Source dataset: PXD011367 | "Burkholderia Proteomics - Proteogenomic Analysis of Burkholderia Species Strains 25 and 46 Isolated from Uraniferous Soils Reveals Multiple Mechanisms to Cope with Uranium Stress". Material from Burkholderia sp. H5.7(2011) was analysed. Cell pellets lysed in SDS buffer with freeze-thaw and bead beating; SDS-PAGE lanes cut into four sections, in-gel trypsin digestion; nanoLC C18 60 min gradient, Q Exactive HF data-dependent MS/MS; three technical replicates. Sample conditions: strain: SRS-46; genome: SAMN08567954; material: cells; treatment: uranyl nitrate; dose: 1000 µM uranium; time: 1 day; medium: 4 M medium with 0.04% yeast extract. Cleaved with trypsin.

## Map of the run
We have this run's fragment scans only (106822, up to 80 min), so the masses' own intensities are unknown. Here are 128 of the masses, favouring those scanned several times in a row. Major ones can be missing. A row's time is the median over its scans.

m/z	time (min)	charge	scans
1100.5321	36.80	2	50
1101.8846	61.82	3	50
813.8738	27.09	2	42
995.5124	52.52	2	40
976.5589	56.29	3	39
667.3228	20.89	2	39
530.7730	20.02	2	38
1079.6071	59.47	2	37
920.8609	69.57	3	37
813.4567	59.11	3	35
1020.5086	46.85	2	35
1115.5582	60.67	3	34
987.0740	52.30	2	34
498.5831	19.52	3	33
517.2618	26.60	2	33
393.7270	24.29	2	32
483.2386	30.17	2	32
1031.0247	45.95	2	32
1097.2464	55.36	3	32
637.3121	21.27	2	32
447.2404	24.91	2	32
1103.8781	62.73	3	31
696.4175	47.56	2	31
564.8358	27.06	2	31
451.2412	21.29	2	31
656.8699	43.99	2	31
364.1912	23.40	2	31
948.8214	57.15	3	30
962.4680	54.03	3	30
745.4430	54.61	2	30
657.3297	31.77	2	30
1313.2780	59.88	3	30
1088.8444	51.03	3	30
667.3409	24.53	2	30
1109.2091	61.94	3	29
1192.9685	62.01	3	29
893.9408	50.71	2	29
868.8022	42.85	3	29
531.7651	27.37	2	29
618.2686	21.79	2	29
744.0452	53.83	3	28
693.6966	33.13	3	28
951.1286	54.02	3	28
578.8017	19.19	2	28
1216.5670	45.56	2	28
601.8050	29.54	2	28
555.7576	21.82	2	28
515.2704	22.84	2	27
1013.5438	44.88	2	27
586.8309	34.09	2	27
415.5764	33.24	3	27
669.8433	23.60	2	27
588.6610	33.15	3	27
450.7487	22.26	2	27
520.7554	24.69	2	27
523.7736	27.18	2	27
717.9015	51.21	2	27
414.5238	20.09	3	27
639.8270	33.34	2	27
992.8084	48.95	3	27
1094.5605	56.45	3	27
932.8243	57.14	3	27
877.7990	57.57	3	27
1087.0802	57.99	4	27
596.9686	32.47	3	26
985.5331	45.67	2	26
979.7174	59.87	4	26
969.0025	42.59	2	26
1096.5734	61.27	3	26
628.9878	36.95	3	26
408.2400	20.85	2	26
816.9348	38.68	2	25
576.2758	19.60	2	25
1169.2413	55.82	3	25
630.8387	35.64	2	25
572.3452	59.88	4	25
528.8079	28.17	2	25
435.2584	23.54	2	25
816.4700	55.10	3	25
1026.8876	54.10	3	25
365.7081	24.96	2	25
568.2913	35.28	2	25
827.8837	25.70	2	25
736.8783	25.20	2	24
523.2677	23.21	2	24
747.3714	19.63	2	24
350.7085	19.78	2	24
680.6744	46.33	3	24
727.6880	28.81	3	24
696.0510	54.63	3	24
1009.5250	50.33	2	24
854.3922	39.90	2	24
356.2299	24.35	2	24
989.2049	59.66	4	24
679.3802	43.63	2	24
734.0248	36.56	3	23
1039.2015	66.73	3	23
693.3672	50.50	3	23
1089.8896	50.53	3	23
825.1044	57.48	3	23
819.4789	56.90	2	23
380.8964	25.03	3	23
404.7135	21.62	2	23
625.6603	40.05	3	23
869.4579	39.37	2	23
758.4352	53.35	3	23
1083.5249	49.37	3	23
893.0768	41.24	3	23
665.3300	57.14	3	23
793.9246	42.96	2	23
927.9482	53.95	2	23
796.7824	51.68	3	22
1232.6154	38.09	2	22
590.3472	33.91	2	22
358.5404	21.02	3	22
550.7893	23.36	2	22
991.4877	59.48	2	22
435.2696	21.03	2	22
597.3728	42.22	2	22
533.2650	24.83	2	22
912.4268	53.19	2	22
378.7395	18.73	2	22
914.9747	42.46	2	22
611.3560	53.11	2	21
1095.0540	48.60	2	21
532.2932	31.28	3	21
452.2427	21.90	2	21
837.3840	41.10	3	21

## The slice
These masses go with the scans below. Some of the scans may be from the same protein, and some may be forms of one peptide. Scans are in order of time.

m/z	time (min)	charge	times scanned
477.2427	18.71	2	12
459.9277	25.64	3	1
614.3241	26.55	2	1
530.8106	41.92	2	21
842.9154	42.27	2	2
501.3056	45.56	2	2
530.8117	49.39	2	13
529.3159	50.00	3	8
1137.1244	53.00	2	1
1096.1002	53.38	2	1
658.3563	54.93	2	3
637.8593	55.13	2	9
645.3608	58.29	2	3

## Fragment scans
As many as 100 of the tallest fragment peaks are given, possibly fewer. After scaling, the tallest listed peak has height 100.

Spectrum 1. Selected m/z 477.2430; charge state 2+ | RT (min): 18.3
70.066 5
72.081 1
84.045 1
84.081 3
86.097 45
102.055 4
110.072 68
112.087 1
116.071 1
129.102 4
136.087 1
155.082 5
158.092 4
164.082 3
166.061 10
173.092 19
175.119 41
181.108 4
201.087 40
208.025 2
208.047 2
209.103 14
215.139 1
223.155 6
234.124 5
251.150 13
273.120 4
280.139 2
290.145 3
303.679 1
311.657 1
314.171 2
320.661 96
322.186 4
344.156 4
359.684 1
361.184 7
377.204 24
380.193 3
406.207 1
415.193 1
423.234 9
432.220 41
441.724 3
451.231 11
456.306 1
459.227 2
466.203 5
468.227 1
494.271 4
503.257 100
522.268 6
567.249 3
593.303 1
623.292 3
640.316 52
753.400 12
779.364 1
Labelled peaks: y1 at 175.119, y2 at 290.145, y3 at 361.184, y4 at 432.220, y5 at 503.257, y6 at 640.316, y6^2+ at 320.661, y7 at 753.400, y7^2+ at 377.204, y8^2+ at 441.724, b2 at 201.087, b3 at 314.171, b4 at 451.231, b5 at 522.268, b6 at 593.303, b8 at 779.364, y1-NH3 at 158.092, y2-NH3 at 273.120, y3-NH3 at 344.156, y4-NH3 at 415.193, y6-NH3 at 623.292, y6-H2O^2+ at 311.657, a2 at 173.092, a4 at 423.234, a5 at 494.271, internal HA-CO at 181.108, internal HA at 209.103, internal IH-CO at 223.155, internal IH at 251.150, internal HAA at 280.139, internal IHA at 322.186, internal EIH at 380.193, immonium E-H2O at 84.045, immonium L/I at 86.097, immonium E at 102.055, immonium H at 110.072, immonium R-NH3 at 112.087
Likeliest peptide: AEIHAAADR, very high
Source protein: Uncharacterized protein (WK57_22430, A0A105NE31, Burkholderia ubonensis)

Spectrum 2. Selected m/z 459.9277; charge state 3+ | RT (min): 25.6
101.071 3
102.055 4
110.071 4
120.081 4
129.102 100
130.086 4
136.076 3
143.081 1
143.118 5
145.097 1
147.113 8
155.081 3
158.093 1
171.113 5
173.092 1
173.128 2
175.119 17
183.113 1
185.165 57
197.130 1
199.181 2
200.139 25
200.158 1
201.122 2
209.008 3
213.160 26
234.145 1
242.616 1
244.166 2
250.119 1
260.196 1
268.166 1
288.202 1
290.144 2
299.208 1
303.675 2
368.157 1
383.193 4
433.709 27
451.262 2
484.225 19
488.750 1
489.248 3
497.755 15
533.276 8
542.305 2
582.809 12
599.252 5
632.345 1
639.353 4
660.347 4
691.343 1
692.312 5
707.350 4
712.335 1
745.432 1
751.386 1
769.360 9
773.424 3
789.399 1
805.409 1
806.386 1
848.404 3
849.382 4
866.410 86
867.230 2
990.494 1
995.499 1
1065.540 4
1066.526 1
Labelled peaks: none
Likeliest peptide: unidentified

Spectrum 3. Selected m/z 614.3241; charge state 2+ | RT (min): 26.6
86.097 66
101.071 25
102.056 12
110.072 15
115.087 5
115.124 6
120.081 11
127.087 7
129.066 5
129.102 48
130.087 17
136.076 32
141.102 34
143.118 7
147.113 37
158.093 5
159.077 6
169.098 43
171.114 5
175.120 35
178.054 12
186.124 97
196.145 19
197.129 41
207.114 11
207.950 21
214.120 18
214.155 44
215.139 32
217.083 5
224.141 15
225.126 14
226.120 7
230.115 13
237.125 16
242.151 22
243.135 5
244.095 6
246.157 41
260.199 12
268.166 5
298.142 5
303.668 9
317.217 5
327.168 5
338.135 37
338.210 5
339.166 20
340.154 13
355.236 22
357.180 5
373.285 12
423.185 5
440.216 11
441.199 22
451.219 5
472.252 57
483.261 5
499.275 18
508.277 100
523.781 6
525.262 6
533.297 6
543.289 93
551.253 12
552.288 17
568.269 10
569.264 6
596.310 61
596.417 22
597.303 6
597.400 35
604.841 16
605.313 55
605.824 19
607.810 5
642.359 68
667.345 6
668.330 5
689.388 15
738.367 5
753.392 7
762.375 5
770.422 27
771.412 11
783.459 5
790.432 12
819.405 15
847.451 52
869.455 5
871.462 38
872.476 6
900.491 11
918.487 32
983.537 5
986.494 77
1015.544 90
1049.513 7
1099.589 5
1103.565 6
Labelled peaks: y1 at 175.120, y2 at 246.157, y4 at 472.252, y5 at 543.289, y6 at 642.359, y7 at 770.422, y8 at 871.462, y9 at 986.494, y10 at 1099.589, b2 at 242.151, b3 at 357.180, y1-NH3 at 158.093, y7-NH3 at 753.392, b2-H2O at 224.141, b2-NH3 at 225.126, b3-H2O at 339.166, b3-NH3 at 340.154, b4-H2O at 440.216, b4-NH3 at 441.199, b5-H2O at 568.269, b5-NH3 at 569.264, b6-H2O at 667.345, b6-NH3 at 668.330, a1 at 101.071, a2 at 214.155, precursor-H2O^2+ at 605.313, internal VAP at 268.166, internal APE at 298.142, immonium L/I at 86.097, immonium E at 102.056
Likeliest peptide: QLDTQVAPEAR, very high
Source protein: Mammalian cell entry protein (WS90_22070, A0A103ZCS0, Burkholderia cepacia)
Likely co-fragmented peptide: NVPAGTGVSEGIK (2+), giving y1 at 147.113, b2 at 214.120, y2 at 260.199, y3 at 317.217, y5 at 533.297, b7 at 597.303, y7 at 689.388, y8 at 790.432, y9 at 847.451, y10 at 918.487, y11 at 1015.544

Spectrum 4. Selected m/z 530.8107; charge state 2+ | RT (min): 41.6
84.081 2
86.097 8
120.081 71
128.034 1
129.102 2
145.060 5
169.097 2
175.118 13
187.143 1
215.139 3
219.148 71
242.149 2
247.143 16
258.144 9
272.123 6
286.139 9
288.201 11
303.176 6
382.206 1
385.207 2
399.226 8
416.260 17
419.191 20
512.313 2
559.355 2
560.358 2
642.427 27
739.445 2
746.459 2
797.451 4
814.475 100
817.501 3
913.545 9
Labelled peaks: y1 at 175.118, y2 at 303.176, y3 at 416.260, y5 at 642.427, y6 at 814.475, y7 at 913.545, b2 at 247.143, b3 at 419.191, y4-NH3 at 512.313, y6-NH3 at 797.451, y6-NH3^2+ at 399.226, a2 at 219.148, internal LQ at 242.149, internal D[Carbamidomethyl]L-CO at 258.144, internal VD[Carbamidomethyl] at 272.123, internal D[Carbamidomethyl]L at 286.139, internal VD[Carbamidomethyl]L at 385.207, immonium L/I at 86.097, immonium F at 120.081
Likeliest peptide: FVD[Carbamidomethyl]LLLQR, high
Source protein: Uncharacterized protein (WK57_22430, A0A105NE31, Burkholderia ubonensis)

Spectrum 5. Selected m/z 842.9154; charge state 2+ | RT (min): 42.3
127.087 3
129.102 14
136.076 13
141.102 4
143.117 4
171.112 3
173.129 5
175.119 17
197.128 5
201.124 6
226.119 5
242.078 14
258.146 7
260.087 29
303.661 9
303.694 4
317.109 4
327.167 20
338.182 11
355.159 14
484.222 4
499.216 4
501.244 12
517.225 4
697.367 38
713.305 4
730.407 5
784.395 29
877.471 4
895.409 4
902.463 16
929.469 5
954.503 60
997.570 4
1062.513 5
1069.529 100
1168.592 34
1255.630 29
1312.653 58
Labelled peaks: y1 at 175.119, y2 at 338.182, y3 at 501.244, y5 at 697.367, y6 at 784.395, y8 at 954.503, y9 at 1069.529, y10 at 1168.592, y11 at 1255.630, y12 at 1312.653, b3 at 260.087, b6 at 517.225, y3-NH3 at 484.222, b3-H2O at 242.078, b4-H2O at 355.159, b6-H2O at 499.216, b8-H2O at 713.305, internal LG-CO at 143.117, internal LG at 171.112, internal SL-CO at 173.129, internal PV at 197.128, internal SL at 201.124, internal SLG at 258.146, immonium Y at 136.076
Likeliest peptide: GDSLGSVDIGSPVYYR, very high
Source protein: Mammalian cell entry protein (WS90_22070, A0A103ZCS0, Burkholderia cepacia)

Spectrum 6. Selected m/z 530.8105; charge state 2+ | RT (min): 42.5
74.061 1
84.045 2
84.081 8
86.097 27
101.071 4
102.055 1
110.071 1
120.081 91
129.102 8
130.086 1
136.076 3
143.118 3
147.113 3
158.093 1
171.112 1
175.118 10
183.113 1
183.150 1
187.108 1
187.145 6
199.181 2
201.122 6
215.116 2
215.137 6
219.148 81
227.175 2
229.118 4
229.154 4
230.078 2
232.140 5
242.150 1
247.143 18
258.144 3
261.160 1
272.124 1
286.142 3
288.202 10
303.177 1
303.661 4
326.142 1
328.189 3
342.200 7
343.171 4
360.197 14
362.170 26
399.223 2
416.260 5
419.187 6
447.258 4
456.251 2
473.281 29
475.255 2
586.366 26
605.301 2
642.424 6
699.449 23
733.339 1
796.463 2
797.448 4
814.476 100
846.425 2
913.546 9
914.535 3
Labelled peaks: none
Likeliest peptide: unidentified

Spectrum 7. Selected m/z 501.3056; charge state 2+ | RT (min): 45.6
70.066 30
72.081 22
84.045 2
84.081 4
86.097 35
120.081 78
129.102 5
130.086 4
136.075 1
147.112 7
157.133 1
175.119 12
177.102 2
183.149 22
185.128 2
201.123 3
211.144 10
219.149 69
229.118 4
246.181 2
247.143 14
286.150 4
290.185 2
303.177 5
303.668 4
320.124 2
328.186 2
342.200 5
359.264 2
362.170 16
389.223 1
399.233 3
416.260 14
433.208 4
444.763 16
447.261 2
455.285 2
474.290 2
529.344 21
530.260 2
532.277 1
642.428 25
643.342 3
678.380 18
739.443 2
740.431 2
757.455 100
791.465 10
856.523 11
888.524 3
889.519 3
Labelled peaks: y1 at 147.112, y2 at 246.181, y3 at 359.264, y4 at 474.290, y6 at 678.380, y7 at 791.465, y8 at 888.524, y8^2+ at 444.763, b2 at 211.144, b6 at 643.342, y1-H2O at 129.102, y1-NH3 at 130.086, a2 at 183.149, internal DL-CO at 201.123, internal DL at 229.118, internal GFD at 320.124, internal DLV at 328.186, internal IGFD at 433.208, internal PIGFD at 530.260, immonium P at 70.066, immonium V at 72.081, immonium K-NH3 at 84.081, immonium L/I at 86.097, immonium F at 120.081
Likeliest peptide: LPIGFDLVK, very high
Source protein: Uncharacterized protein (WK57_22430, A0A105NE31, Burkholderia ubonensis)
Likely co-fragmented peptide: FVDLLLQR (2+), giving y1 at 175.119, b2 at 247.143, y2 at 303.177, b3 at 362.170, y3 at 416.260, y4 at 529.344, y5 at 642.428, y6 at 757.455, y7 at 856.523

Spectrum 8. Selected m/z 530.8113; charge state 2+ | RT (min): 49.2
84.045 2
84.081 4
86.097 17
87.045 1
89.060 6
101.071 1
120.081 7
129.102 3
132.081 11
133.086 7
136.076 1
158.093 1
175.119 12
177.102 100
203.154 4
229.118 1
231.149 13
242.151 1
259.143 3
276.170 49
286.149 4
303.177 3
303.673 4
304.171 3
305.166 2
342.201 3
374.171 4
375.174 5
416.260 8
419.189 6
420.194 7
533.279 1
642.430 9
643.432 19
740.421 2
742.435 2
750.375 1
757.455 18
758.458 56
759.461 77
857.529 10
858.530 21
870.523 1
The same precursor as scan 4, but 8 min later. A modification may sit on another residue here, which would move the fragments between the two sites. Shared peaks include that scan's b3, y1, y2, y3 and y5.
Labelled peaks: y1 at 175.119, y2 at 303.177, y3 at 416.260, y5 at 642.430, y6 at 757.455, b2 at 304.171, b3 at 419.189, y1-NH3 at 158.093, y2-NH3 at 286.149, b6-H2O at 740.421, a1 at 177.102, a2 at 276.170, internal DL at 229.118, internal LQ at 242.151, internal DLL at 342.201, immonium Q-NH3 at 84.045, immonium L/I at 86.097, immonium Q at 101.071, immonium F at 120.081
Likeliest peptide: [Carbamidomethyl]-FVDLLLQR, low
Source protein: Uncharacterized protein (WK57_22430, A0A105NE31, Burkholderia ubonensis), if the peptide is right

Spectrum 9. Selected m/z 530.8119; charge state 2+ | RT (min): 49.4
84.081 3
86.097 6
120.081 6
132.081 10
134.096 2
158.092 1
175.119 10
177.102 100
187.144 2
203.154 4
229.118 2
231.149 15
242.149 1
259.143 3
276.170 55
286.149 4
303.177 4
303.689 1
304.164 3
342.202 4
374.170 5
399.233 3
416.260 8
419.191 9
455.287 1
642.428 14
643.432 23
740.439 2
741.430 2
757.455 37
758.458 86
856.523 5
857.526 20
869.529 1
Same precursor as scan 4, but 8 min later. A modification may sit on another residue here, which would move the fragments between the two sites. The peaks in common include that scan's b3, y1, y2, y3 and y5.
Labelled peaks: y1 at 175.119, y2 at 303.177, y3 at 416.260, y5 at 642.428, y6 at 757.455, y7 at 856.523, b2 at 304.164, b3 at 419.191, y1-NH3 at 158.092, y3-NH3 at 399.233, b6-H2O at 740.439, a1 at 177.102, a2 at 276.170, internal DL at 229.118, internal LQ at 242.149, internal DLL at 342.202, internal DLLL at 455.287, immonium L/I at 86.097, immonium F at 120.081
Likeliest peptide: [Carbamidomethyl]-FVDLLLQR, high
Source protein: Uncharacterized protein (WK57_22430, A0A105NE31, Burkholderia ubonensis)

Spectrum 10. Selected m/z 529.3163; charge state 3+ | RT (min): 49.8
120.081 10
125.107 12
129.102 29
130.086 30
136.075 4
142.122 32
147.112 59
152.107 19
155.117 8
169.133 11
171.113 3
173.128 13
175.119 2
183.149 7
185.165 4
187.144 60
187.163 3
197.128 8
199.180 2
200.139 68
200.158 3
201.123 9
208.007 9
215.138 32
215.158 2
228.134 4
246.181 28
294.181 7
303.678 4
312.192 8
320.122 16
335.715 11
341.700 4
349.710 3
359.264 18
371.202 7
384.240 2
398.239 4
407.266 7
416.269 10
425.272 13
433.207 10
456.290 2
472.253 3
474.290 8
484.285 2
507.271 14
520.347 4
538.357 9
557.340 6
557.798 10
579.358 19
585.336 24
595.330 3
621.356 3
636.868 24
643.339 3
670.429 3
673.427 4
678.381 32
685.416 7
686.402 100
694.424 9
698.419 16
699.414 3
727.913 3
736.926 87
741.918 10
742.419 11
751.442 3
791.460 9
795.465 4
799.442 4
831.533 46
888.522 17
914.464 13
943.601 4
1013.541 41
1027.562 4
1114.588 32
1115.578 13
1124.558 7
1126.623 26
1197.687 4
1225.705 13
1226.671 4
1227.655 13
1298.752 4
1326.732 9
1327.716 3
Compared with scan 7, the neutral mass is about 584.33 Da heavier. Recurring here: scan 7's y1, y2, y3, y4, y6, y7 and y8. Moved by the same mass, divided by the ion's charge: that scan's b2 to 795.465 (b7 here), y8^2+ to 736.926 (y13^2+ here).
Labelled peaks: y1 at 147.112, y2 at 246.181, y3 at 359.264, y4 at 474.290, y5 at 621.356, y6 at 678.381, y7 at 791.460, y8 at 888.522, y10^2+ at 579.358, y11^2+ at 636.868, y12^2+ at 686.402, y13^2+ at 736.926, b2 at 215.138, b5 at 585.336, b6 at 698.419, b6^2+ at 349.710, b7 at 795.465, b7^2+ at 398.239, y1-H2O at 129.102, y1-NH3 at 130.086, y13-H2O^2+ at 727.913, b2-H2O at 197.128, a2 at 187.144, a5 at 557.340, internal IG at 171.113, internal TV-CO at 173.128, internal TV at 201.123, internal GFD at 320.122, internal VDR at 371.202, internal IGFD at 433.207, internal TVDR at 472.253, internal VDRL at 484.285, internal PIGFDL at 643.339, immonium F at 120.081
Likeliest peptide: LTVDRLPIGFDLVK, very high
Source protein: Uncharacterized protein (WK57_22430, A0A105NE31, Burkholderia ubonensis)

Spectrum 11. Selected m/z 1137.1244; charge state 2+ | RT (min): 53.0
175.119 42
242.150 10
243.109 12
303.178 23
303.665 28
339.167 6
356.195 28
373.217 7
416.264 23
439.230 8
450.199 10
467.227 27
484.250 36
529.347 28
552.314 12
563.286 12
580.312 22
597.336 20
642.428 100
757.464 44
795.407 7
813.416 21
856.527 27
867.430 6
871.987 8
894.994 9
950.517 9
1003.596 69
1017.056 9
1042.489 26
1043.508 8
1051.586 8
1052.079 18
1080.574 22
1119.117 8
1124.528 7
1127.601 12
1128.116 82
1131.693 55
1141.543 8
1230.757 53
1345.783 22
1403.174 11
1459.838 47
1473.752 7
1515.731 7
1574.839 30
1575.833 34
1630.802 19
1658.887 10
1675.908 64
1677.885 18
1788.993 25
Relative to scan 9, the neutral mass is about 1212.62 Da heavier. Shared peaks include that scan's y1, y2, y3, y5, y6 and y7.
Labelled peaks: y1 at 175.119, y2 at 303.178, y3 at 416.264, y4 at 529.347, y5 at 642.428, y6 at 757.464, y7 at 856.527, y8 at 1003.596, y9 at 1131.693, y10 at 1230.757, y11 at 1345.783, y13 at 1575.833, y18^2+ at 1052.079, y19^2+ at 1080.574, b3 at 242.150, b4 at 356.195, b10 at 1043.508, y14-H2O at 1658.887, b4-NH3 at 339.167, precursor-H2O^2+ at 1128.116, internal GAN at 243.109
Likeliest peptide: LGANKLTDDDVKFVDLLLQR, very high
Source protein: Uncharacterized protein (WK57_22430, A0A105NE31, Burkholderia ubonensis)

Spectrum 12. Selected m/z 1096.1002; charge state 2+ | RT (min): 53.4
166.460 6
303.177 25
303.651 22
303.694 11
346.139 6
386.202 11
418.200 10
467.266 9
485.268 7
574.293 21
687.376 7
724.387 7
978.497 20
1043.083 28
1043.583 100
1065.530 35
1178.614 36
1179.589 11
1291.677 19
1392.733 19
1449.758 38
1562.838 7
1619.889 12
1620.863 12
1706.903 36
Labelled peaks: y3 at 303.177, y4 at 418.200, y6 at 574.293, y7 at 687.376, y10 at 978.497, y11 at 1065.530, y12 at 1178.614, y14 at 1392.733, y15 at 1449.758, y16 at 1562.838, y18 at 1706.903, b5 at 386.202, b6 at 485.268
Likeliest peptide: VGATGVSGLGTLLSGAYIGVDAGR, high
Source protein: Mammalian cell entry protein (WS90_22070, A0A103ZCS0, Burkholderia cepacia)

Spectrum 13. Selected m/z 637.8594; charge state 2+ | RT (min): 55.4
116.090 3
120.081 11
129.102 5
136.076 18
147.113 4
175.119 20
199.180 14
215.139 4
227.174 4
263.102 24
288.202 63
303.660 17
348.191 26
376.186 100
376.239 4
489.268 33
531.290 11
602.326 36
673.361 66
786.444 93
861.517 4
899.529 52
Labelled peaks: y1 at 175.119, y2 at 288.202, y4 at 531.290, y5 at 602.326, y6 at 673.361, y7 at 786.444, y8 at 899.529, b3 at 376.186, b4 at 489.268, a3 at 348.191, internal II-CO at 199.180, internal II at 227.174, immonium Y at 136.076
Likeliest peptide: [Acetyl]-AYVIIAAQDIR, very high
Source protein: Uncharacterized protein (WK57_22430, A0A105NE31, Burkholderia ubonensis)

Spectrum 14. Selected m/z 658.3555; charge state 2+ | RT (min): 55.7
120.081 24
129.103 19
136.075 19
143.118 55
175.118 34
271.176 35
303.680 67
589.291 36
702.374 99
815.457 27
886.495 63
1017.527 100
Labelled peaks: y1 at 175.118, y5 at 589.291, y6 at 702.374, y7 at 815.457, y8 at 886.495, y9 at 1017.527
Likeliest peptide: AGGIMAILGELDR, very high
Source protein: Dihydroxy-acid dehydratase (ilvD, A0AAQ0FAF0, Burkholderia cepacia)

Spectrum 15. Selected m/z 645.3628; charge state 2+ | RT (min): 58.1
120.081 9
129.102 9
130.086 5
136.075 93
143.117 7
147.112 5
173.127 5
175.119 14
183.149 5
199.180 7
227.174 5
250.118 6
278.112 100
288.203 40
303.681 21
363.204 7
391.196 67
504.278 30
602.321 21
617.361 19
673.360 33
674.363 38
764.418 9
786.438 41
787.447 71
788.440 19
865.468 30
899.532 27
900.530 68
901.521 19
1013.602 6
Compared with scan 13, the neutral mass is about 15.01 Da heavier. The peaks in common include scan 13's y1, y2, y5, y6, y7 and y8. Shifted by that mass: that scan's b3 to 391.196, b4 to 504.278.
Labelled peaks: y1 at 175.119, y2 at 288.203, y5 at 602.321, y6 at 673.360, y7 at 786.438, y8 at 899.532, b3 at 391.196, b4 at 504.278, b5 at 617.361, a3 at 363.204, internal II-CO at 199.180, internal II at 227.174, immonium Y at 136.075
Likeliest peptide: [Carbamidomethyl]-AYVIIAAQDIR, moderate
Source protein: Uncharacterized protein (WK57_22430, A0A105NE31, Burkholderia ubonensis), if the peptide is right

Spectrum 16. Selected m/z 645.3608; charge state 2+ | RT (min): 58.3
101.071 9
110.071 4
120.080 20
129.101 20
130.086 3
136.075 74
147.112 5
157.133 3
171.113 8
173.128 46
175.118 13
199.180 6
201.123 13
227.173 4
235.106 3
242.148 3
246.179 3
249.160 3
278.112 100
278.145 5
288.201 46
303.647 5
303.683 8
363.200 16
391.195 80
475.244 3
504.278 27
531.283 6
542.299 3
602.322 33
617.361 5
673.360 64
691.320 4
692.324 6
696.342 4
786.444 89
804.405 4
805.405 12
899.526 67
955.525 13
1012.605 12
Compared with scan 13, the neutral mass is about 15.00 Da heavier. Recurring here: that scan's y1, y2, y4, y5, y6, y7 and y8. Moved by the same mass: that scan's b3 to 391.195, b4 to 504.278.
Labelled peaks: y1 at 175.118, y2 at 288.201, y4 at 531.283, y5 at 602.322, y6 at 673.360, y7 at 786.444, y8 at 899.526, b3 at 391.195, b4 at 504.278, b5 at 617.361, a1 at 101.071, a3 at 363.200, internal II-CO at 199.180, internal II at 227.173, immonium Y at 136.075
Likeliest peptide: [Carbamidomethyl]-AYVIIAAQDIR, moderate
Source protein: Uncharacterized protein (WK57_22430, A0A105NE31, Burkholderia ubonensis), if the peptide is right

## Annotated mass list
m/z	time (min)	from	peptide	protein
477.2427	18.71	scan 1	AEIHAAADR	Uncharacterized protein (A0A105NE31)
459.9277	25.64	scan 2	not assigned	-
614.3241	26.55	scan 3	QLDTQVAPEAR	Mammalian cell entry protein (A0A103ZCS0)
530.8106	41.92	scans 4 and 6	FVD[Carbamidomethyl]LLLQR	Uncharacterized protein (A0A105NE31)
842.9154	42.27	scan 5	GDSLGSVDIGSPVYYR	Mammalian cell entry protein (A0A103ZCS0)
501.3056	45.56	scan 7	LPIGFDLVK	Uncharacterized protein (A0A105NE31)
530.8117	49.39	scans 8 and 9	[Carbamidomethyl]-FVDLLLQR	Uncharacterized protein (A0A105NE31)
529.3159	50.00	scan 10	LTVDRLPIGFDLVK	Uncharacterized protein (A0A105NE31)
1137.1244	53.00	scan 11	LGANKLTDDDVKFVDLLLQR	Uncharacterized protein (A0A105NE31)
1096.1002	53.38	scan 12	VGATGVSGLGTLLSGAYIGVDAGR	Mammalian cell entry protein (A0A103ZCS0)
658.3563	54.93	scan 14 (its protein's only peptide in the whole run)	AGGIMAILGELDR	ilvD (rests on one peptide)
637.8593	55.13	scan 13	[Acetyl]-AYVIIAAQDIR	Uncharacterized protein (A0A105NE31)
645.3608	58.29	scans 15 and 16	[Carbamidomethyl]-AYVIIAAQDIR (uncertain)	Uncharacterized protein (A0A105NE31), if the peptide is right

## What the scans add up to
- Scans 1, 4, 7, 9, 10, 11 and 13: 6 peptides of Uncharacterized protein (WK57_22430, A0A105NE31, Burkholderia ubonensis). These scans cover residues 2-12, 18-37 and 42-64 of its 64 residues. Scans 8, 15 and 16 may belong here too.
- Scans 3, 5 and 12: 3 peptides of Mammalian cell entry protein (WS90_22070, A0A103ZCS0, Burkholderia cepacia). These scans cover residues 122-145, 175-190 and 465-475 of its 539 residues.